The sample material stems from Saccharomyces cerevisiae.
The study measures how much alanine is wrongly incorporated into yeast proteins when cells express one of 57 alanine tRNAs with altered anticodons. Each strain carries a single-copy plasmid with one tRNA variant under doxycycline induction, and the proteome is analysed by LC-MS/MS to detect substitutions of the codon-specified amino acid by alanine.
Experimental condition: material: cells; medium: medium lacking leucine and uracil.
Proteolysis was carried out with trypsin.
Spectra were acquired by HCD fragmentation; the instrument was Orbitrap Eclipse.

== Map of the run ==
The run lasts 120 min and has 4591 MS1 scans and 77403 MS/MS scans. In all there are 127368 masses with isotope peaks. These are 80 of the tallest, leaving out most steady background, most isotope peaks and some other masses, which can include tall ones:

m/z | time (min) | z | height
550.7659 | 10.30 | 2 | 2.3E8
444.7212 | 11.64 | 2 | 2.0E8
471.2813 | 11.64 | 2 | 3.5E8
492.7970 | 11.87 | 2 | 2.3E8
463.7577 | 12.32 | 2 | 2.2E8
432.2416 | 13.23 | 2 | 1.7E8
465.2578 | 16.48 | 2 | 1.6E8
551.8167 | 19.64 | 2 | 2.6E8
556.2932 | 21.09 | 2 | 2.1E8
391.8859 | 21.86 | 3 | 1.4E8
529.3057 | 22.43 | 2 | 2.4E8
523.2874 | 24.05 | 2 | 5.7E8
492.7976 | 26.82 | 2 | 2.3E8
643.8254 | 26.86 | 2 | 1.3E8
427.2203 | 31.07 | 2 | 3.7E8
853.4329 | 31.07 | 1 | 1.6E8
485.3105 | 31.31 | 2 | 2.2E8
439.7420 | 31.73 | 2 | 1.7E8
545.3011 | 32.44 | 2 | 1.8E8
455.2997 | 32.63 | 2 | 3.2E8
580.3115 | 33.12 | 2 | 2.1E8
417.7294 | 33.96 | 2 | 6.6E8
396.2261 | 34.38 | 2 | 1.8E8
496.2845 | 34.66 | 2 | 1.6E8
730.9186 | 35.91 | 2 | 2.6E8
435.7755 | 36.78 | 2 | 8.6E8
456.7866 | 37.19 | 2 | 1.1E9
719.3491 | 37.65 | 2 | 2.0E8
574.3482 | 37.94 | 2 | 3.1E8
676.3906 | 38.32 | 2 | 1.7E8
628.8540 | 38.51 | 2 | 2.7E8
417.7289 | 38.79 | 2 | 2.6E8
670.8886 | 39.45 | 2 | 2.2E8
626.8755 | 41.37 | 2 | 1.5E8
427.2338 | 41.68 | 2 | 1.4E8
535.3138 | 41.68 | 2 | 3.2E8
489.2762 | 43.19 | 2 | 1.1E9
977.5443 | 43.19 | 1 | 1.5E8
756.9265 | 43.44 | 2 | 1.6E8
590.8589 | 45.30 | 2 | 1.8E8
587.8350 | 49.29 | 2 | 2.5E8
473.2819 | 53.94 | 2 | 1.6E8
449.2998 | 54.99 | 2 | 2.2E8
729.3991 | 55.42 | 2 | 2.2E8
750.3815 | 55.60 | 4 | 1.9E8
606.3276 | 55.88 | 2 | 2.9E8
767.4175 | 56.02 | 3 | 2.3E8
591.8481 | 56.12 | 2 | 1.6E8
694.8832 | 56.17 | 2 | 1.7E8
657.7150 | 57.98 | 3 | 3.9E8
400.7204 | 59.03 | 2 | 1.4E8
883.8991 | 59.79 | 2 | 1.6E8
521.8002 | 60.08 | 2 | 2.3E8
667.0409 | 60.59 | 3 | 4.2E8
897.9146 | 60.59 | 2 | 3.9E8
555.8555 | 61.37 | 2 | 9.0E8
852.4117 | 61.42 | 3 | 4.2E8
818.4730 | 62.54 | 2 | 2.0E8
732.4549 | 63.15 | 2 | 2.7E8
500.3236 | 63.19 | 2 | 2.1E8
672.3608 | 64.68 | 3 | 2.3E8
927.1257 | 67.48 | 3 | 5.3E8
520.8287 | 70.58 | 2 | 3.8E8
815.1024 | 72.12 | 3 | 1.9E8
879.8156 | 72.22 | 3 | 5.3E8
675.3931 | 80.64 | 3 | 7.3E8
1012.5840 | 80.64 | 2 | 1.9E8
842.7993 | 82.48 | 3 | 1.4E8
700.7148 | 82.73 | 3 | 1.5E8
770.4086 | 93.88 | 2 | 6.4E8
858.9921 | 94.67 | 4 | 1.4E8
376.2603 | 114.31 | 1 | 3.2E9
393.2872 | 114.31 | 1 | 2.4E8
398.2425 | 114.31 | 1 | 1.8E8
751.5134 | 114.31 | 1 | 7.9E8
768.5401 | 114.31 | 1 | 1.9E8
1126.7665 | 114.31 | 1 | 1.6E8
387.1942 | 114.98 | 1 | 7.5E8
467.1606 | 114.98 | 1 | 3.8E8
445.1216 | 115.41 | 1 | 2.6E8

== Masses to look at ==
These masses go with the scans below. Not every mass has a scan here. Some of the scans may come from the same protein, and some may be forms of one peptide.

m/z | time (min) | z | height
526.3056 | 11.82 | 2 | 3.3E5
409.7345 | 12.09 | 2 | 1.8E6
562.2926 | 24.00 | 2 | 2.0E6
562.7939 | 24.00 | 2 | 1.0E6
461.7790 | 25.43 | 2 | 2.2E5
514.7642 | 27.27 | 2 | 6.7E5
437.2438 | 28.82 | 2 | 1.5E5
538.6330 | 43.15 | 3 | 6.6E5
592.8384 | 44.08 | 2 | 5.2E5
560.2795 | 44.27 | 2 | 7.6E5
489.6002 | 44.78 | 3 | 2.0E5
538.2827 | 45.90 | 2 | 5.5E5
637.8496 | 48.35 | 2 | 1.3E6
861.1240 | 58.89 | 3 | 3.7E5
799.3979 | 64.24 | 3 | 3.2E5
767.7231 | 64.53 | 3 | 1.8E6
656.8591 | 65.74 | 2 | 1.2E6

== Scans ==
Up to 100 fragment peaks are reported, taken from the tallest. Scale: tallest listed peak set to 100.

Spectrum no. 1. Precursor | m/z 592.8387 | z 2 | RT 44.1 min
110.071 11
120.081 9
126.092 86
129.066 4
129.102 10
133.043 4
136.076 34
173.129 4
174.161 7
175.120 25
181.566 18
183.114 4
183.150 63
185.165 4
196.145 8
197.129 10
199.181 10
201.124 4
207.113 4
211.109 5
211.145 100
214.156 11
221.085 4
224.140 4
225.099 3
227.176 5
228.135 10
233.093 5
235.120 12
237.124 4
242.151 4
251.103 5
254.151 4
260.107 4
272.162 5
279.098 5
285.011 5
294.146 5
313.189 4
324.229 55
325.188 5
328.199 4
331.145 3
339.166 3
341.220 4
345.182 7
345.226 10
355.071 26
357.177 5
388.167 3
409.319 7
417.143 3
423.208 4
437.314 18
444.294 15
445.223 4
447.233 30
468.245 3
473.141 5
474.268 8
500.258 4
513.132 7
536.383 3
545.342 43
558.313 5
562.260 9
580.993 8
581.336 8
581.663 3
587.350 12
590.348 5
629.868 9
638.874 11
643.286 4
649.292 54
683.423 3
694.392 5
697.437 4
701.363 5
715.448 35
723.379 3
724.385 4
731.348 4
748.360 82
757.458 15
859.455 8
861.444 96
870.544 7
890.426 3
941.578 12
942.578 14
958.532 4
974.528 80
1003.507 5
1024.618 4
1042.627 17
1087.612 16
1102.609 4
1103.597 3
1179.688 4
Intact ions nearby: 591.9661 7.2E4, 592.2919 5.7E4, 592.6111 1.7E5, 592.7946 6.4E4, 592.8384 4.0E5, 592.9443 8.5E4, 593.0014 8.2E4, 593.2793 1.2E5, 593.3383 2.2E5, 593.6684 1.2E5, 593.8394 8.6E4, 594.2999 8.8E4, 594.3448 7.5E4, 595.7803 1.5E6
Top candidate: PLIIVSDGQSR
Match probability: 99%
Protein: DNA-directed RNA polymerase III subunit RPC2 (RET1, P22276)
Fragment ions: 211.15 [b2] | 861.44 [y8] | 748.36 [y7] | 974.53 [y9] | 183.15 [a2] | 324.23 [b3] | 649.29 [y6] | 447.23 [y4] | 175.12 [y1] | 437.31 [b4] | 1087.61 [y10] | 199.18 [int. LI-CO] | 562.26 [y5] | 409.32 [a4] | 227.18 [int. LI] | 536.38 [b5]

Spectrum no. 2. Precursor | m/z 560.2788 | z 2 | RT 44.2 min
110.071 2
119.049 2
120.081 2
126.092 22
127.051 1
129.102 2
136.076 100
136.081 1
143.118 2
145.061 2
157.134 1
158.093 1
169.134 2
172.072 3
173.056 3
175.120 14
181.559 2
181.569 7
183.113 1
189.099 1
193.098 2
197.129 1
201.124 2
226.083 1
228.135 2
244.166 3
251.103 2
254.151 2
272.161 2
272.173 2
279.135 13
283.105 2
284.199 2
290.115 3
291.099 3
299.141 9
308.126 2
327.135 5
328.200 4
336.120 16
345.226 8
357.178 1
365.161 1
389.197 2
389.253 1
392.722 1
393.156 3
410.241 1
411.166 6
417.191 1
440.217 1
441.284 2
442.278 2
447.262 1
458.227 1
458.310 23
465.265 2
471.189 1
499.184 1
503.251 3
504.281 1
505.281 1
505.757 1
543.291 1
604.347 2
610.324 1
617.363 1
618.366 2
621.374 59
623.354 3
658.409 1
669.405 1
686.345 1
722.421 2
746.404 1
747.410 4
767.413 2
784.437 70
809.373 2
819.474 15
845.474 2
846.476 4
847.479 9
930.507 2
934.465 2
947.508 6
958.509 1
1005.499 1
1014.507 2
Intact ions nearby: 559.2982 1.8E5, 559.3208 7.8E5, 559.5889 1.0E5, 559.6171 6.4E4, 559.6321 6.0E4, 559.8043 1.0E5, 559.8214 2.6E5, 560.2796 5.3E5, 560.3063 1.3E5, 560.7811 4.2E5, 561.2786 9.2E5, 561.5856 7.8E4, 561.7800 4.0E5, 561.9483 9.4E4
Top candidate: DGYYYLK[Acetyl]R
Match probability: 99%
Protein: Vitamin H transporter (VHT1, P53241)
Fragment ions: 136.08 [Imm-Y] | 784.44 [y5] | 621.37 [y4] | 458.31 [y3] | 126.09 [Imm-K(ac)-NH3] | 336.12 [b3] | 175.12 [y1] | 299.14 [int. YY-CO] | 345.23 [y2] | 947.51 [y6] | 327.14 [int. YY] | 328.20 [y2-NH3] | 173.06 [b2] | 604.35 [y4-NH3] | 441.28 [y3-NH3] | 308.13 [a3] | 284.20 [int. LK[Acetyl]] | 145.06 [a2] | 767.41 [y5-NH3] | 143.12 [Imm-K(ac)] | 392.72 [y5++] | 440.22 [int. YYL] | 471.19 [a4] | 158.09 [y1-NH3] | 499.18 [b4] | 610.32 [int. YYLK[Acetyl]] | 447.26 [int. YLK[Acetyl]]

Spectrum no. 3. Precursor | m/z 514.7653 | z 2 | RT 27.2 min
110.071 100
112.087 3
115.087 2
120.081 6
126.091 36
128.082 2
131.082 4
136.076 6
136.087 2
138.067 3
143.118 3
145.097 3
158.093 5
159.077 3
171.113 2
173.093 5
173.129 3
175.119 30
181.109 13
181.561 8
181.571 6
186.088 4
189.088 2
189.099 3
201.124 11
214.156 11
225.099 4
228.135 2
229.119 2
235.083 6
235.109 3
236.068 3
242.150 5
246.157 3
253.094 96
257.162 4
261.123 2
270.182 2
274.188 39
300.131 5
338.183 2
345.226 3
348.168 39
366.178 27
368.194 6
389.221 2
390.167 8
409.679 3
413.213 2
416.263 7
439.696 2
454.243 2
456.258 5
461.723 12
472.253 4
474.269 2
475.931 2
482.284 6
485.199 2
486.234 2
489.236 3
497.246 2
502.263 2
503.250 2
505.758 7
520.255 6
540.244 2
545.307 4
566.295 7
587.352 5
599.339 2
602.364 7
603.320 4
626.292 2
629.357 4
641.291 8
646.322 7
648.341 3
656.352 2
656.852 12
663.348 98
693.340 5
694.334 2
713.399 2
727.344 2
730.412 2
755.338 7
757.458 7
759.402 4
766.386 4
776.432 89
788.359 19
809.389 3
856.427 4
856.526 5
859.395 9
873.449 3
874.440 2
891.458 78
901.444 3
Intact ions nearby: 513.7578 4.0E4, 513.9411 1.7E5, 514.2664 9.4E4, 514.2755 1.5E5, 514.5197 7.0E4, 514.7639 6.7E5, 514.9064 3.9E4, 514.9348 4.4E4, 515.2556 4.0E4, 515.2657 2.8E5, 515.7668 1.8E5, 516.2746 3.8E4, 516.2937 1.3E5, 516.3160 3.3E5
Top candidate: HDLPYEVR
Match probability: 99%
Protein: Vitamin H transporter (VHT1, P53241)
Fragment ions: 110.07 [Imm-H] | 663.35 [y5] | 253.09 [b2] | 776.43 [y6] | 891.46 [y7] | 348.17 [b3-H2O] | 274.19 [y2] | 175.12 [y1] | 366.18 [b3] | 201.12 [int. DL-CO] | 390.17 [int. PYE] | 505.76 [precursor-H2O++] | 755.34 [b6] | 566.30 [y4] | 646.32 [y5-NH3] | 136.08 [Imm-Y] | 235.08 [b2-H2O] | 158.09 [y1-NH3] | 759.40 [y6-NH3] | 225.10 [a2] | 257.16 [y2-NH3] | 489.24 [int. DLPY] | 873.45 [y7-H2O] | 112.09 [Imm-R-NH3] | 338.18 [a3] | 626.29 [b5] | 261.12 [int. PY] | 503.25 [int. LPYE] | 874.44 [y7-NH3] | 727.34 [a6] | 229.12 [int. DL]

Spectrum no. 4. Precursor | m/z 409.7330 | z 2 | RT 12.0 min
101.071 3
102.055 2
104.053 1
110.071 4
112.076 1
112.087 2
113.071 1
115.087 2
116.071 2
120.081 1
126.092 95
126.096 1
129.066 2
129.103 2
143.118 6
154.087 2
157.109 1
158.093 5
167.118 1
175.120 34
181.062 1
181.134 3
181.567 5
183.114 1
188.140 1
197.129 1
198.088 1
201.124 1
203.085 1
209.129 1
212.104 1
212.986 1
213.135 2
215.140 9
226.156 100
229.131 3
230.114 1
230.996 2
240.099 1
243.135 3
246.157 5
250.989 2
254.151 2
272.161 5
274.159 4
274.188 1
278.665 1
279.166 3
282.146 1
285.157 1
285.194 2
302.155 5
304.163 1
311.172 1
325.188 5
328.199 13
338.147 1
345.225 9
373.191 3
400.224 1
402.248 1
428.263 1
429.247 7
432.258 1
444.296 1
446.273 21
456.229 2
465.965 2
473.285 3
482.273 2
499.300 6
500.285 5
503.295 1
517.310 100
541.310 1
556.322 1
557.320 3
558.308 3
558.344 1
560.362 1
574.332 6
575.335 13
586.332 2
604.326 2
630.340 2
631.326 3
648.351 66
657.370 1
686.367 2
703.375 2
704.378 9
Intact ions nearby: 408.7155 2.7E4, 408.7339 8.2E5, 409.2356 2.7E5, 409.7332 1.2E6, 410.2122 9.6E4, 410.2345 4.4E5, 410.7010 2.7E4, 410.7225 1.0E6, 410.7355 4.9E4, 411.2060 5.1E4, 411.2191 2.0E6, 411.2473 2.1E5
Top candidate: MVAATK[Acetyl]R
Match probability: 50%
Protein: DNA-directed RNA polymerase III subunit RPC2 (RET1, P22276), if the peptide is right
Fragment ions: 517.31 [y4] | 126.09 [Imm-K(ac)-NH3] | 175.12 [y1] | 446.27 [y3] | 328.20 [y2-NH3] | 345.23 [y2] | 429.25 [y3-NH3] | 499.30 [y4-H2O] | 143.12 [Imm-K(ac)] | 302.16 [b3] | 158.09 [y1-NH3] | 500.29 [y4-NH3] | 274.16 [a3] | 373.19 [b4] | 112.09 [Imm-R-NH3] | 456.23 [b5-H2O] | 428.26 [y3-H2O] | 157.11 [y1-H2O] | 104.05 [Imm-M]

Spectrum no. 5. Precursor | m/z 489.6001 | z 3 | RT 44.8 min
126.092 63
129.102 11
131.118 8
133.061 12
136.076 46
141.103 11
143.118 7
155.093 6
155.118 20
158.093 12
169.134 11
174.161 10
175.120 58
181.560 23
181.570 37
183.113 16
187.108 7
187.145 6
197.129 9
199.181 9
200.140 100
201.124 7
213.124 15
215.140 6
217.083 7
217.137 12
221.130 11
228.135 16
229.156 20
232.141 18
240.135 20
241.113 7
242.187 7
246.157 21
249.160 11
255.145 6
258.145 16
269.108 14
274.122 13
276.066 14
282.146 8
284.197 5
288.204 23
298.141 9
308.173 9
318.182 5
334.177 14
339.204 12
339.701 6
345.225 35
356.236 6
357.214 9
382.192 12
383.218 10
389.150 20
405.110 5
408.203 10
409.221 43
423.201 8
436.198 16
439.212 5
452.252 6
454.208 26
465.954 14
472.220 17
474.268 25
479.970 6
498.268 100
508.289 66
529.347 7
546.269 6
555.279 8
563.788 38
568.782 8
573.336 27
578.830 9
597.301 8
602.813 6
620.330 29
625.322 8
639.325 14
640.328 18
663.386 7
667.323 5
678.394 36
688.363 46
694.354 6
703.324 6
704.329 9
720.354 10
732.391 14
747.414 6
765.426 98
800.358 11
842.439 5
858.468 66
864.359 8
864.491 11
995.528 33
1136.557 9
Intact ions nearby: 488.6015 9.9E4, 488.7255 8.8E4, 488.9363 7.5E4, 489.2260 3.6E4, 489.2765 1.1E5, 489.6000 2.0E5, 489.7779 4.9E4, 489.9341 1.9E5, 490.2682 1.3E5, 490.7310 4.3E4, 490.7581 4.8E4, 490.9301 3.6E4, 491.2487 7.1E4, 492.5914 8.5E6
Top candidate: NIIMHK[Acetyl]DVEIGR
Match probability: 99%
Protein: DNA-directed RNA polymerase III subunit RPC2 (RET1, P22276)
Fragment ions: 498.27 [y8++] | 200.14 [a2] | 858.47 [y7] | 126.09 [Imm-K(ac)-NH3] | 175.12 [y1] | 688.36 [y6] | 563.79 [y9++] | 345.23 [y3] | 995.53 [y8] | 620.33 [y10++] | 573.34 [y5] | 474.27 [y4] | 232.14 [y2] | 228.14 [b2] | 158.09 [y1-NH3] | 382.19 [int. IMH] | 423.20 [int. HK[Acetyl]D] | 555.28 [y9-NH3++] | 143.12 [Imm-K(ac)] | 439.21 [b7-NH3++]

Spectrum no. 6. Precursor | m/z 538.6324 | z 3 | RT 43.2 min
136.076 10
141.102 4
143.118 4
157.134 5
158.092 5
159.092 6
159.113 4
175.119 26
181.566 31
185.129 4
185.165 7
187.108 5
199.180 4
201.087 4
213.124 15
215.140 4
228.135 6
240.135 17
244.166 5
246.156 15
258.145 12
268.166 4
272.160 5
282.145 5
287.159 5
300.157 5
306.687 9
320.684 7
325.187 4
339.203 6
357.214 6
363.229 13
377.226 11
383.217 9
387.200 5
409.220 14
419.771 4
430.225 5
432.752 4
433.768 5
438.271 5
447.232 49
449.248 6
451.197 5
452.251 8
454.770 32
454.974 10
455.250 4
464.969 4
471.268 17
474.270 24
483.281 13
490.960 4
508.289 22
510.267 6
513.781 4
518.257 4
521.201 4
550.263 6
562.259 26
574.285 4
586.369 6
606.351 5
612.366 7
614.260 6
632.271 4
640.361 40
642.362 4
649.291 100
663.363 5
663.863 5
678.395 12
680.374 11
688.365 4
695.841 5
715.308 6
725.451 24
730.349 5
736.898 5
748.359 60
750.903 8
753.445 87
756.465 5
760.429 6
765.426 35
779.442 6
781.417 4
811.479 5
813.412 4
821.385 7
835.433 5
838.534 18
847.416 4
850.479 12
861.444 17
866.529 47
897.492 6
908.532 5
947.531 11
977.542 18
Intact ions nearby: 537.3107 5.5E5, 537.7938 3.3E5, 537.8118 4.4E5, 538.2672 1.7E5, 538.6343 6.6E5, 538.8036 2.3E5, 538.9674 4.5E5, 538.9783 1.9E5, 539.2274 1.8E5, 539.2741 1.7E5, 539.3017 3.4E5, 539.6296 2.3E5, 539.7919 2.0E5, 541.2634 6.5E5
Relative to scan 1, the neutral mass is about 429.21 Da heavier. The peaks in common include scan 1's y1, y4, y5, y6, y7 and y8. Moved by the same mass: scan 1's b2 to 640.36 (b5 here), b3 to 753.45 (b6 here), b4 to 866.53 (b7 here).
Top candidate: IC[Carbamidomethyl]RPLIIVSDGQSR
Match probability: 99%
Protein: DNA-directed RNA polymerase III subunit RPC2 (RET1, P22276)
Fragment ions: 649.29 [y6] | 753.45 [b6] | 748.36 [y7] | 447.23 [y4] | 866.53 [b7] | 640.36 [b5] | 562.26 [y5] | 175.12 [y1] | 725.45 [a6] | 838.53 [a7] | 861.44 [y8] | 377.23 [b6++] | 750.90 [y13++] | 612.37 [a5] | 320.68 [b5++] | 730.35 [y7-H2O] | 433.77 [b7++] | 430.23 [b3] | 158.09 [y1-NH3] | 187.11 [int. VS] | 159.11 [int. VS-CO] | 632.27 [y6-NH3]

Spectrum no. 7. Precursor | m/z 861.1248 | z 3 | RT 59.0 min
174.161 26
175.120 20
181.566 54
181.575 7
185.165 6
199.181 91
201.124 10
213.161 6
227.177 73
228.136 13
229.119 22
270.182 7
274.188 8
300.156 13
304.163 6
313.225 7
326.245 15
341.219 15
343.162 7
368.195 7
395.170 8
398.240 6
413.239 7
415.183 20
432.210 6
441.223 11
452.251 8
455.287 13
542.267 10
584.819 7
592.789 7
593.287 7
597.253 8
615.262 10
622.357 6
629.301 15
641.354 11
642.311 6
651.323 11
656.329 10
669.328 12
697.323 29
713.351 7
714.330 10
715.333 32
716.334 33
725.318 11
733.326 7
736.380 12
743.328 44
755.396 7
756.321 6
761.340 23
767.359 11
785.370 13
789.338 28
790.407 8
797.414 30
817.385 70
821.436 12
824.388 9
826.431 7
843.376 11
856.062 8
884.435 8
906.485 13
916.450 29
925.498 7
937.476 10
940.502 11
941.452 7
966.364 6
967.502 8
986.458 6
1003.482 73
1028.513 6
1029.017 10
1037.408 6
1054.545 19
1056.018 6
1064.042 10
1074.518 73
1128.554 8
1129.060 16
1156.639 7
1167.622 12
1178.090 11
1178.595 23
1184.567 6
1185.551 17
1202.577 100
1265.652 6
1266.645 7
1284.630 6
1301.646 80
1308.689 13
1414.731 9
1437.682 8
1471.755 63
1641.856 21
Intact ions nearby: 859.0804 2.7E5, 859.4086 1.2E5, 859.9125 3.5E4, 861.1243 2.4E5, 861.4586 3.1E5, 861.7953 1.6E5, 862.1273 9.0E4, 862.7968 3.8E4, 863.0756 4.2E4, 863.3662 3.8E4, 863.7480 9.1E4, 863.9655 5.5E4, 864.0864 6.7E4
Top candidate: IIVEADEK[Acetyl]K[Acetyl]GIVQASVTSSTHER
Match probability: 90%
Protein: DNA-directed RNA polymerase III subunit RPC2 (RET1, P22276)
Fragment ions: 1202.58 [y11] | 199.18 [a2] | 1301.65 [y12] | 1003.48 [y9] | 227.18 [b2] | 1074.52 [y10] | 817.39 [y7] | 1471.76 [y14] | 716.33 [y6] | 916.45 [y8] | 1178.60 [y21++ 13C] | 229.12 [int. VE] | 1641.86 [y15] | 175.12 [y1] | 415.18 [int. DEK[Acetyl]] | 1185.55 [y11-NH3] | 1129.06 [y20++ 13C] | 629.30 [y5] | 341.22 [int. K[Acetyl]K[Acetyl]] | 326.25 [b3] | 455.29 [b4] | 300.16 [int. EK[Acetyl]] | 228.14 [int. K[Acetyl]G] | 906.49 [y16++] | 736.38 [y14++] | 1167.62 [b10] | 821.44 [y15++] | 441.22 [y3] | 1178.09 [y21++] | 641.35 [b6] | 651.32 [y12++] | 940.50 [b8] | 1029.02 [y18++ 13C] | 201.12 [int. VT] | 1064.04 [y19++] | 542.27 [y4] | 1414.73 [y13] | 1128.55 [y20++] | 413.24 [int. IVEA] | 313.23 [int. K[Acetyl]K[Acetyl]-CO] | 593.29 [y11-NH3++] | 270.18 [int. GIV] | 592.79 [y11-H2O++] | 1184.57 [y11-H2O] | 986.46 [y9-NH3] | 213.16 [int. IV] | 1284.63 [y12-NH3] | 304.16 [y2] | 398.24 [int. K[Acetyl]K[Acetyl]G] | 1028.51 [y18++] | 185.17 [int. IV-CO]

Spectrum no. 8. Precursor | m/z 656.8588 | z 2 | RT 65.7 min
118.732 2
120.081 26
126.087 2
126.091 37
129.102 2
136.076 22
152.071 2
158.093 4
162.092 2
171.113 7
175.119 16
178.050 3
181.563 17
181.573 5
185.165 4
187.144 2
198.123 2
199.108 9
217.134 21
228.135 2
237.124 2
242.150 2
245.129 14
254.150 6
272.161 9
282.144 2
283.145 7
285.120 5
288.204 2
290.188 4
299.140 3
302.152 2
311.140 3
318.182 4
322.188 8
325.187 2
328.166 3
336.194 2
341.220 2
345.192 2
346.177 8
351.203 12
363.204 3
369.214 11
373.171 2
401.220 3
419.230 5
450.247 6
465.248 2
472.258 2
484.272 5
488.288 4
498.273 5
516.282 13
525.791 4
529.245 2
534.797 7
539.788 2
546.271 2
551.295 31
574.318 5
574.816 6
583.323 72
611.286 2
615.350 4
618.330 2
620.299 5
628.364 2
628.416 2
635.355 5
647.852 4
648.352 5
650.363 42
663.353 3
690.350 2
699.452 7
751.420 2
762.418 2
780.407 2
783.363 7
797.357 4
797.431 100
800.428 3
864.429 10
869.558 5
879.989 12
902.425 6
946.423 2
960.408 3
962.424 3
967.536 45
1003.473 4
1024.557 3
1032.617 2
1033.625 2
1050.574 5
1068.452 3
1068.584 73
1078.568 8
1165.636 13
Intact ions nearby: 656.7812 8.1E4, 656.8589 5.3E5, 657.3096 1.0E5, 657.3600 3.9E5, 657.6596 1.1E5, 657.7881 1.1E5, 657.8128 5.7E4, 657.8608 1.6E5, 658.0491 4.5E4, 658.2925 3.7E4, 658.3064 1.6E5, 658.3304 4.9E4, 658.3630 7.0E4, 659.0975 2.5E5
Top candidate: FPTK[Acetyl]FVTQFR
Match probability: 99%
Protein: DNA-directed RNA polymerase III subunit RPC2 (RET1, P22276)
Fragment ions: 797.43 [y6] | 1068.58 [y8] | 583.32 [y9++] | 967.54 [y7] | 650.36 [y5] | 126.09 [Imm-K(ac)-NH3] | 551.30 [y4] | 120.08 [Imm-F] | 217.13 [a2] | 175.12 [y1] | 245.13 [b2] | 516.28 [b4] | 1165.64 [y9] | 351.20 [int. PTK[Acetyl]-H2O] | 369.21 [int. PTK[Acetyl]] | 272.16 [int. TK[Acetyl]] | 199.11 [int. PT] | 322.19 [y2] | 346.18 [b3] | 171.11 [int. PT-CO] | 534.80 [y8++] | 450.25 [y3] | 574.82 [y9-H2O++ 13C] | 254.15 [int. TK[Acetyl]-H2O] | 574.32 [y9-H2O++] | 419.23 [int. TK[Acetyl]F] | 648.35 [precursor-H2O++ 13C] | 484.27 [y7++] | 635.36 [a5] | 1050.57 [y8-H2O] | 498.27 [b4-H2O] | 488.29 [a4] | 525.79 [y8-H2O++] | 318.18 [a3] | 615.35 [int. PTK[Acetyl]FV] | 158.09 [y1-NH3] | 647.85 [precursor-H2O++] | 328.17 [b3-H2O] | 663.35 [b5] | 401.22 [int. TK[Acetyl]F-H2O] | 780.41 [y6-NH3] | 762.42 [b6]

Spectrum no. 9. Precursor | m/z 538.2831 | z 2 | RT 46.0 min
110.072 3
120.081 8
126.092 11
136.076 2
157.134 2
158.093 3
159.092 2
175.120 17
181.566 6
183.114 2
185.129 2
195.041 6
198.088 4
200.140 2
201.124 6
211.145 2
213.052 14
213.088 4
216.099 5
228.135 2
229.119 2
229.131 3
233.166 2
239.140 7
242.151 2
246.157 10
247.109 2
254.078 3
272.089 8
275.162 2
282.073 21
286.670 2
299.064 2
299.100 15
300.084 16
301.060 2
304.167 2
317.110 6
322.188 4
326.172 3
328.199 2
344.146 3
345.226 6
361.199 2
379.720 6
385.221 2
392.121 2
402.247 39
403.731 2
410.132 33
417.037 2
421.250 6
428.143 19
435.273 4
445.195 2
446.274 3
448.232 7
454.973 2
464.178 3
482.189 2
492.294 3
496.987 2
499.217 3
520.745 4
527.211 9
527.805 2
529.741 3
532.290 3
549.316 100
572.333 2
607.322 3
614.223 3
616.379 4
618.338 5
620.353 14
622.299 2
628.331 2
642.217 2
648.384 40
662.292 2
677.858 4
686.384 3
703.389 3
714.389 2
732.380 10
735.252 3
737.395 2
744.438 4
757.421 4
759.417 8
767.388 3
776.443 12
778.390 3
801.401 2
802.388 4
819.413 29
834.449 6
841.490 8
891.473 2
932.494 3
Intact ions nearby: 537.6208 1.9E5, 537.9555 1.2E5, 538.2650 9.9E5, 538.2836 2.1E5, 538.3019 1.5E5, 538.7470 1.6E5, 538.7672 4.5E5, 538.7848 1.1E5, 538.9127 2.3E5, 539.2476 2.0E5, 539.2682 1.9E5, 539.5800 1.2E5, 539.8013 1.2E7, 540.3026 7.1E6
Top candidate: [Acetyl]-TISNK[Acetyl]SWR
Match probability: 90%
Protein: Vitamin H transporter (VHT1, P53241)
Fragment ions: 819.41 [y6] | 175.12 [y1] | 126.09 [Imm-K(ac)-NH3] | 732.38 [y5] | 448.23 [y3] | 239.14 [b2-H2O] | 618.34 [y4] | 802.39 [y6-NH3] | 932.49 [y7] | 326.17 [b3-H2O] | 158.09 [y1-NH3] | 361.20 [y2] | 628.33 [b5] | 801.40 [y6-H2O] | 159.09 [Imm-W]

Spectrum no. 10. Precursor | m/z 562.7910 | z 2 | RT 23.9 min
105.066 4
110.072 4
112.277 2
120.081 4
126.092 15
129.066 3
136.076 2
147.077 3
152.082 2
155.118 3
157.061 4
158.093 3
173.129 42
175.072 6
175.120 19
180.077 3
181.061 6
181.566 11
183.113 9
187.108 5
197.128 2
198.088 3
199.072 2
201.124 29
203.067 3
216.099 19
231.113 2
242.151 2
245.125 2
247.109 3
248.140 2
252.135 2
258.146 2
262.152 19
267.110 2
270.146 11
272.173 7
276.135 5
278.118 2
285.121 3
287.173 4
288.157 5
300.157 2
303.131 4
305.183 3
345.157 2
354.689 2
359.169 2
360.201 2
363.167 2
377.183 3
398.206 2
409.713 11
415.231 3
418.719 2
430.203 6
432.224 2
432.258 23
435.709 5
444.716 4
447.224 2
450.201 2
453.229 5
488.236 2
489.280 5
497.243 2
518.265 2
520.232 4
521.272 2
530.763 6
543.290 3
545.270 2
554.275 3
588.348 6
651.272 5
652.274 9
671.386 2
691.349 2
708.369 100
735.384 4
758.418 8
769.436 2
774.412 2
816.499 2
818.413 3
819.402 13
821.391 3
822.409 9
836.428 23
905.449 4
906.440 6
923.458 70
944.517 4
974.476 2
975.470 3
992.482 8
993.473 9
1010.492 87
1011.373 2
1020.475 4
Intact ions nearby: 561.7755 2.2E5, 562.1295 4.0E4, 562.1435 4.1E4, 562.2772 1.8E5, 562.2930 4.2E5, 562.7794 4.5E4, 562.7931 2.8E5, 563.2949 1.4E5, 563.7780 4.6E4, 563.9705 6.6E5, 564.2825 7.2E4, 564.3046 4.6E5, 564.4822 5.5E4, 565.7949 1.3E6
Top candidate: ISSQFEK[Acetyl]SR as its M+1 isotope
Match probability: 90%
Protein: DNA-directed RNA polymerase III subunit RPC2 (RET1, P22276)
Fragment ions: 708.37 [y5] | 1010.49 [y8] | 923.46 [y7] | 173.13 [a2] | 201.12 [b2] | 432.26 [y3] | 836.43 [y6] | 175.12 [y1] | 262.15 [y2] | 216.10 [int. SQ] | 126.09 [Imm-K(ac)-NH3] | 819.40 [y6-NH3] | 409.71 [y6-H2O++] | 270.15 [b3-H2O] | 183.11 [b2-H2O] | 993.47 [y8-NH3] | 992.48 [y8-H2O] | 175.07 [int. SS] | 906.44 [y7-NH3] | 276.14 [int. QF] | 288.16 [b3] | 453.23 [y7-H2O++] | 303.13 [int. SSQ] | 120.08 [Imm-F] | 157.06 [int. SS-H2O] | 905.45 [y7-H2O] | 543.29 [y4-H2O] | 147.08 [int. SS-CO] | 415.23 [y3-NH3] | 285.12 [int. SSQ-H2O] | 818.41 [y6-H2O] | 158.09 [y1-NH3] | 198.09 [int. SQ-H2O] | 354.69 [y5++] | 363.17 [int. SQF] | 345.16 [int. SQF-H2O] | 398.21 [b4-H2O] | 258.15 [int. K[Acetyl]S] | 245.13 [y2-NH3] | 545.27 [b5-H2O] | 418.72 [y6++] | 691.35 [y5-NH3] | 450.20 [int. SSQF] | 300.16 [int. EK[Acetyl]] | 447.22 [int. FEK[Acetyl]] | 248.14 [int. QF-CO]

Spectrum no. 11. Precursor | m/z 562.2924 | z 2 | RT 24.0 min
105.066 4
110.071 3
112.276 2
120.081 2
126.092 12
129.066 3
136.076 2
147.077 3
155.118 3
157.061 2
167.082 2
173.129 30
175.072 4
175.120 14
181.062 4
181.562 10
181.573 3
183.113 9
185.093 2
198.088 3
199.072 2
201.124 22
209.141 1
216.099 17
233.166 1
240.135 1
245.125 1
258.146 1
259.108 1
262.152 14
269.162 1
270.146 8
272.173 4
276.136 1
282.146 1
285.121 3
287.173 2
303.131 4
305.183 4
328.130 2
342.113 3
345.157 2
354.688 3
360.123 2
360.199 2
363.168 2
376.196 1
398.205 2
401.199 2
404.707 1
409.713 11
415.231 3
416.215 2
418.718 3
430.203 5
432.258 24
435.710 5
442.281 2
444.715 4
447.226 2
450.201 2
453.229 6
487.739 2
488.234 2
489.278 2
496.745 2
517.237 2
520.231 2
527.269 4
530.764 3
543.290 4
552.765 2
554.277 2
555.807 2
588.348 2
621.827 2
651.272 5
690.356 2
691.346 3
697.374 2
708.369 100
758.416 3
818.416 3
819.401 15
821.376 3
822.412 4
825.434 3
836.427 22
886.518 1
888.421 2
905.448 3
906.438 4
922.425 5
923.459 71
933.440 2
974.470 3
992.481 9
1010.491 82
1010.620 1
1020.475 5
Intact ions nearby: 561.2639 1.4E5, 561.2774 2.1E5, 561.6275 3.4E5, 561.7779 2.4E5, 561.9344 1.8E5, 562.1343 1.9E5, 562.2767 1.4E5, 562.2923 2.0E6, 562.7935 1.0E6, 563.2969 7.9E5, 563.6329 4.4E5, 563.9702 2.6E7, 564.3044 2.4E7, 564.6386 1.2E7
Top candidate: ISSQFEK[Acetyl]SR
Match probability: 98%
Protein: DNA-directed RNA polymerase III subunit RPC2 (RET1, P22276)
Fragment ions: 708.37 [y5] | 1010.49 [y8] | 923.46 [y7] | 173.13 [a2] | 432.26 [y3] | 201.12 [b2] | 836.43 [y6] | 216.10 [int. SQ] | 819.40 [y6-NH3] | 175.12 [y1] | 262.15 [y2] | 126.09 [Imm-K(ac)-NH3] | 409.71 [y6-H2O++] | 183.11 [b2-H2O] | 992.48 [y8-H2O] | 270.15 [b3-H2O] | 453.23 [y7-H2O++] | 175.07 [int. SS] | 906.44 [y7-NH3] | 303.13 [int. SSQ] | 543.29 [y4-H2O] | 285.12 [int. SSQ-H2O] | 905.45 [y7-H2O] | 354.69 [y5++] | 147.08 [int. SS-CO] | 198.09 [int. SQ-H2O] | 691.35 [y5-NH3] | 418.72 [y6++] | 818.42 [y6-H2O] | 415.23 [y3-NH3] | 398.21 [b4-H2O] | 416.22 [b4] | 157.06 [int. SS-H2O] | 363.17 [int. SQF] | 447.23 [int. FEK[Acetyl]] | 450.20 [int. SSQF] | 496.75 [y8-H2O++] | 120.08 [Imm-F] | 690.36 [y5-H2O] | 345.16 [int. SQF-H2O] | 245.13 [y2-NH3] | 258.15 [int. K[Acetyl]S] | 276.14 [int. QF] | 240.14 [int. K[Acetyl]S-H2O]

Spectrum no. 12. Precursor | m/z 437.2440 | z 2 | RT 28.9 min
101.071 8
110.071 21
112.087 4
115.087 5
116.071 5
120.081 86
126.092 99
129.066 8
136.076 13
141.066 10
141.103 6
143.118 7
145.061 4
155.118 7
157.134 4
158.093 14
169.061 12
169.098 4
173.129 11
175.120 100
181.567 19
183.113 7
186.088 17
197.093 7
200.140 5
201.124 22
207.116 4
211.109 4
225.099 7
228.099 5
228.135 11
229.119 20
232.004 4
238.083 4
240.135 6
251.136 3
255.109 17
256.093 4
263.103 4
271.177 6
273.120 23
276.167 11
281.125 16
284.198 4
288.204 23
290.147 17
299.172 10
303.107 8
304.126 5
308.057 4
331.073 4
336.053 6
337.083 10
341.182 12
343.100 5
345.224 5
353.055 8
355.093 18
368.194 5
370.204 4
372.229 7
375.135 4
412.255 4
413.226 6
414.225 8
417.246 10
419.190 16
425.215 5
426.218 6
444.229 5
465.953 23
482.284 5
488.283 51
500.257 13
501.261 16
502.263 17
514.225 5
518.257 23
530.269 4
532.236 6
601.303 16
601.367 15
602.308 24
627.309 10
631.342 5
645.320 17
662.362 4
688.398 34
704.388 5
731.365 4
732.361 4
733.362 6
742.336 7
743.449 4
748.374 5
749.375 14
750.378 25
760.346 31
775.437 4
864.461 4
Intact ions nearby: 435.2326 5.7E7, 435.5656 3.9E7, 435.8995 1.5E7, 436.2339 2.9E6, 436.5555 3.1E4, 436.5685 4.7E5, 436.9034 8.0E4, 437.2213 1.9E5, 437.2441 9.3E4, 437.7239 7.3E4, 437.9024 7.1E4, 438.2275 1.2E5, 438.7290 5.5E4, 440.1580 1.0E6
Top candidate: ANSLAELR
Match probability: 99%
Protein: Vitamin H transporter (VHT1, P53241)
Fragment ions: 175.12 [y1] | 488.28 [y4] | 688.40 [y6] | 288.20 [y2] | 273.12 [b3] | 255.11 [b3-H2O] | 186.09 [b2] | 601.37 [y5] | 158.09 [a2] | 169.06 [b2-NH3] | 417.25 [y3] | 271.18 [y2-NH3] | 368.19 [b4-H2O] | 112.09 [Imm-R-NH3] | 256.09 [b3-NH3]

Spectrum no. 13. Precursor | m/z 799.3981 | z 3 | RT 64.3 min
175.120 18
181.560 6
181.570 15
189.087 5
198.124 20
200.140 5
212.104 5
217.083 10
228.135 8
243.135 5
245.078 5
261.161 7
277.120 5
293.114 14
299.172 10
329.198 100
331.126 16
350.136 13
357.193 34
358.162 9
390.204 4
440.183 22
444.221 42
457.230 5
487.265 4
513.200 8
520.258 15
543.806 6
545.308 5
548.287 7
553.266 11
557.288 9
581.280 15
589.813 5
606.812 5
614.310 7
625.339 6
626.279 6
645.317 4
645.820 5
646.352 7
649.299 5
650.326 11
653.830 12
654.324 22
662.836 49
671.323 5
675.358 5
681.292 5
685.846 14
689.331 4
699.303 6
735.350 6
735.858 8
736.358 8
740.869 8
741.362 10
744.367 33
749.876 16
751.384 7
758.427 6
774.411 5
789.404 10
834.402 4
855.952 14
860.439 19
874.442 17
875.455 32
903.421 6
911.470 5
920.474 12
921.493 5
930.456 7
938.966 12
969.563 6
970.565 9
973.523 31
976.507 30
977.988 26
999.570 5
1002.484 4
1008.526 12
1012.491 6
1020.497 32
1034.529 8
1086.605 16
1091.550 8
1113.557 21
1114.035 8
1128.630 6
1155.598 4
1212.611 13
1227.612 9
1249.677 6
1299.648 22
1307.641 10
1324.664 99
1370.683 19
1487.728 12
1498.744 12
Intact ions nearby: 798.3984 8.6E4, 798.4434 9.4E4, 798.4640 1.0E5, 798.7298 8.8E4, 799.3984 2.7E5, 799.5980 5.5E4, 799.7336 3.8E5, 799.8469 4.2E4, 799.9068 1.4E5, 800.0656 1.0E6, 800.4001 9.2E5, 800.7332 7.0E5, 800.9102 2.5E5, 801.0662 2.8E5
Top candidate: K[Acetyl]WYEFLYPNHTTQTK[Acetyl]AER
Match probability: 90%
Protein: Vitamin H transporter (VHT1, P53241)
Fragment ions: 329.20 [a2] | 1324.66 [y11] | 662.84 [y11++] | 357.19 [b2] | 744.37 [y12++] | 875.46 [y7] | 1020.50 [y16++] | 976.51 [y8] | 440.18 [int. YEF] | 654.32 [y11-NH3++] | 175.12 [y1] | 874.44 [y14++] | 520.26 [b3] | 293.11 [int. YE] | 1487.73 [y12] | 938.97 [y15++] | 653.83 [y11-H2O++] | 553.27 [int. YEFL] | 1307.64 [y11-NH3] | 1227.61 [y10] | 557.29 [y9++] | 736.36 [y12-NH3++ 13C] | 735.86 [y12-NH3++] | 930.46 [y15-NH3++] | 261.16 [int. FL] | 548.29 [y9-H2O++] | 614.31 [y10++] | 646.35 [y5] | 649.30 [b4] | 545.31 [y4] | 277.12 [int. EF] | 212.10 [int. PN] | 774.41 [y6] | 390.20 [int. EFL] | 1002.48 [b15-H2O++]

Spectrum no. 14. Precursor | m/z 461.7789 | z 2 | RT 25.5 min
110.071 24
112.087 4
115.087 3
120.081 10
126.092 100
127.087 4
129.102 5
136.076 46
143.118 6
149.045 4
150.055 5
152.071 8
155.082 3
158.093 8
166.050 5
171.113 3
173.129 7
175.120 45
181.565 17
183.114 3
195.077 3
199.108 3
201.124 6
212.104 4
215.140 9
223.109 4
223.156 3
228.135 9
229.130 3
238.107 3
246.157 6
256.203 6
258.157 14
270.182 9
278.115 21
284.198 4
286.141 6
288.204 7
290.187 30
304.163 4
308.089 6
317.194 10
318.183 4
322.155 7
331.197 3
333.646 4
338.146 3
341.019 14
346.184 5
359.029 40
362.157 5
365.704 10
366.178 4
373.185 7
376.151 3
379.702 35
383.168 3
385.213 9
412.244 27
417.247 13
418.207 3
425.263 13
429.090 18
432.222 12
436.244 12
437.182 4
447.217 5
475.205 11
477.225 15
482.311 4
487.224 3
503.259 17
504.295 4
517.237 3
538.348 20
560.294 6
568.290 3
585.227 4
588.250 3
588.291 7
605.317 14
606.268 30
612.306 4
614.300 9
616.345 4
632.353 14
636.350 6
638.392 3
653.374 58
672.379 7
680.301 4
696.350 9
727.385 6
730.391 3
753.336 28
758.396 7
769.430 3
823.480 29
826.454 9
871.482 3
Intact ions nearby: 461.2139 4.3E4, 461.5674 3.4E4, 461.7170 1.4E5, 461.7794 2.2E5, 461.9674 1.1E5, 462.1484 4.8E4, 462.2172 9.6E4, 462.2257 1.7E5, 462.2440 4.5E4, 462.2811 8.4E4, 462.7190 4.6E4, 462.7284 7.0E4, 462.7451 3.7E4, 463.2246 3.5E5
Top candidate: VK[Acetyl]DIHLR
Match probability: 99%
Protein: DNA-directed RNA polymerase III subunit RPC2 (RET1, P22276)
Fragment ions: 126.09 [Imm-K(ac)-NH3] | 653.37 [y5] | 175.12 [y1] | 823.48 [y6] | 412.24 [y6++] | 110.07 [Imm-H] | 538.35 [y4] | 425.26 [y3] | 385.21 [b3] | 270.18 [b2] | 158.09 [y1-NH3] | 288.20 [y2] | 143.12 [Imm-K(ac)] | 636.35 [y5-NH3] | 318.18 [b5++] | 112.09 [Imm-R-NH3] | 366.18 [int. DIH]

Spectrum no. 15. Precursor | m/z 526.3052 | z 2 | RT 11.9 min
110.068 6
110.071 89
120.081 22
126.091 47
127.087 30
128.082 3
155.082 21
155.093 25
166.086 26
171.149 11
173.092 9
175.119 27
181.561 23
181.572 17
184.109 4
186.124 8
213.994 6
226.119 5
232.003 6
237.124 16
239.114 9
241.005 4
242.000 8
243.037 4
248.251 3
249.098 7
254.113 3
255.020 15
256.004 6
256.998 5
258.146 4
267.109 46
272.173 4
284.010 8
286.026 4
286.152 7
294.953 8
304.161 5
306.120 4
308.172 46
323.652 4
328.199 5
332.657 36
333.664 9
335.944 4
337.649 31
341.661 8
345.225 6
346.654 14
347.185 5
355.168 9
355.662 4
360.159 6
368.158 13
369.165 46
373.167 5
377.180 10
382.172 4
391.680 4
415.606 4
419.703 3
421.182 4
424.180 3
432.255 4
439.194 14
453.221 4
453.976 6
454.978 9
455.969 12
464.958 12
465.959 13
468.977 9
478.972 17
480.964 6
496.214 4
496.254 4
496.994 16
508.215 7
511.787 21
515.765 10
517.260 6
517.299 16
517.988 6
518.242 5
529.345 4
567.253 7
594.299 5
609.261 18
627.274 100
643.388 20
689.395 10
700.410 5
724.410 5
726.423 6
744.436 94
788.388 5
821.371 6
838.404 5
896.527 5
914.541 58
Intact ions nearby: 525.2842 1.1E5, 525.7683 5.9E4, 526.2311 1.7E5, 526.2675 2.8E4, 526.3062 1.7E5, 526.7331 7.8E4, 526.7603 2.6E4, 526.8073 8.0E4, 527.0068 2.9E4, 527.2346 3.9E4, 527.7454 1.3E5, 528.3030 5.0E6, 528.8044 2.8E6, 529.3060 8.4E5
Top candidate: HK[Acetyl]TNAIK[Acetyl]R
Match probability: 90%
Protein: Protein ROT1 (ROT1, Q03691)
Fragment ions: 744.44 [y6] | 110.07 [Imm-H] | 914.54 [y7] | 126.09 [Imm-K(ac)-NH3] | 308.17 [b2] | 175.12 [y1] | 643.39 [y5] | 517.30 [precursor-H2O++] | 726.42 [y6-H2O] | 345.23 [y2] | 896.53 [y7-H2O] | 328.20 [y2-NH3] | 594.30 [b5] | 529.35 [y4]

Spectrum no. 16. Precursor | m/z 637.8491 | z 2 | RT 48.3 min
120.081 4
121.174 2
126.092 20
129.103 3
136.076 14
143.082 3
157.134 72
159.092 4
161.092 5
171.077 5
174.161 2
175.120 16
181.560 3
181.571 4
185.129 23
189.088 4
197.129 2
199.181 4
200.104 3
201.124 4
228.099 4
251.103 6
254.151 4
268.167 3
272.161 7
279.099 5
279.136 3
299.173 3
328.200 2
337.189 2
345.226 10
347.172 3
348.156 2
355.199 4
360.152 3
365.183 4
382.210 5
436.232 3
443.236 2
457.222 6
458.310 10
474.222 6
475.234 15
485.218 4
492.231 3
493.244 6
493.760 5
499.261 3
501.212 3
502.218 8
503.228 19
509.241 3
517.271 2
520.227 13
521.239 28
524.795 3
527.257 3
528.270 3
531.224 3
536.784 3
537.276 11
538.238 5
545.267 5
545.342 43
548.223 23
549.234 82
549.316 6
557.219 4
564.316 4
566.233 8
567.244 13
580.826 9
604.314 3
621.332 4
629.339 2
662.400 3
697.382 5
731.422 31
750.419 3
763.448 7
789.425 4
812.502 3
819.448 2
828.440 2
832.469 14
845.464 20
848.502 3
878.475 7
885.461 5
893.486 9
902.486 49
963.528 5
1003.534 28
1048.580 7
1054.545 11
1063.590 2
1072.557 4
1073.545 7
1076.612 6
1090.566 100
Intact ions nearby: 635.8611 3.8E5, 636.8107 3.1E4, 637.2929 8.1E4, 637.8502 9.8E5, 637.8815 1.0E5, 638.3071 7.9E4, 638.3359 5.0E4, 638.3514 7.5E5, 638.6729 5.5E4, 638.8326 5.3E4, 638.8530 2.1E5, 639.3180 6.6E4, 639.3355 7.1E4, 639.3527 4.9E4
Top candidate: AISTGNWSLK[Acetyl]R
Match probability: 99%
Protein: DNA-directed RNA polymerase III subunit RPC2 (RET1, P22276)
Fragment ions: 1090.57 [y9] | 157.13 [a2] | 902.49 [y7] | 545.34 [y4] | 731.42 [y5] | 1003.53 [y8] | 185.13 [b2] | 845.46 [y6] | 126.09 [Imm-K(ac)-NH3] | 175.12 [y1] | 537.28 [y9-NH3++] | 345.23 [y2] | 458.31 [y3] | 1073.55 [y9-NH3] | 272.16 [b3] | 885.46 [y7-NH3] | 161.09 [int. ST-CO] | 493.76 [y8-NH3++] | 171.08 [int. ST-H2O] | 254.15 [b3-H2O] | 189.09 [int. ST] | 159.09 [Imm-W] | 355.20 [b4-H2O] | 1072.56 [y9-H2O] | 201.12 [int. IS] | 360.15 [int. STGN] | 536.78 [y9-H2O++] | 629.34 [precursor-NH3++] | 828.44 [y6-NH3] | 328.20 [y2-NH3] | 443.24 [y7-NH3++]

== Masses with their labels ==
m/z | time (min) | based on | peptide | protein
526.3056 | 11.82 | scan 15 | HK[Acetyl]TNAIK[Acetyl]R | ROT1
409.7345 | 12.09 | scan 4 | MVAATK[Acetyl]R (uncertain) | RET1, if the peptide is right
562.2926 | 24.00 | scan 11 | ISSQFEK[Acetyl]SR | RET1
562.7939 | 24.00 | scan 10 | ISSQFEK[Acetyl]SR as its M+1 isotope | RET1
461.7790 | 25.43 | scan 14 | VK[Acetyl]DIHLR | RET1
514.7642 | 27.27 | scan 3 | HDLPYEVR | VHT1
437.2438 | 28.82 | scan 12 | ANSLAELR | VHT1
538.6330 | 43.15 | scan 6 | IC[Carbamidomethyl]RPLIIVSDGQSR | RET1
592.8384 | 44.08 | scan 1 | PLIIVSDGQSR | RET1
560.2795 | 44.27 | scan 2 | DGYYYLK[Acetyl]R | VHT1
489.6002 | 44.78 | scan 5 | NIIMHK[Acetyl]DVEIGR | RET1
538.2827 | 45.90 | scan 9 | [Acetyl]-TISNK[Acetyl]SWR | VHT1
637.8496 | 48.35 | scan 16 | AISTGNWSLK[Acetyl]R | RET1
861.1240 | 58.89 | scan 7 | IIVEADEK[Acetyl]K[Acetyl]GIVQASVTSSTHER | RET1
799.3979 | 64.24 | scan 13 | K[Acetyl]WYEFLYPNHTTQTK[Acetyl]AER | VHT1
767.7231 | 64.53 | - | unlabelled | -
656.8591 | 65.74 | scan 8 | FPTK[Acetyl]FVTQFR | RET1

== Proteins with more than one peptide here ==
- Scans 1, 5, 6, 7, 8, 10, 11, 14 and 16: 8 peptides of DNA-directed RNA polymerase III subunit RPC2 (RET1, P22276). These scans cover residues 140-151, 205-227, 436-446, 473-481, 567-576 and 608-628 of its 1149 residues. Scan 4 may belong here too.
- Scans 2, 3, 9, 12 and 13: 5 peptides of Vitamin H transporter (VHT1, P53241). These scans cover residues 2-9, 68-75, 102-119, 214-221 and 584-591 of its 593 residues.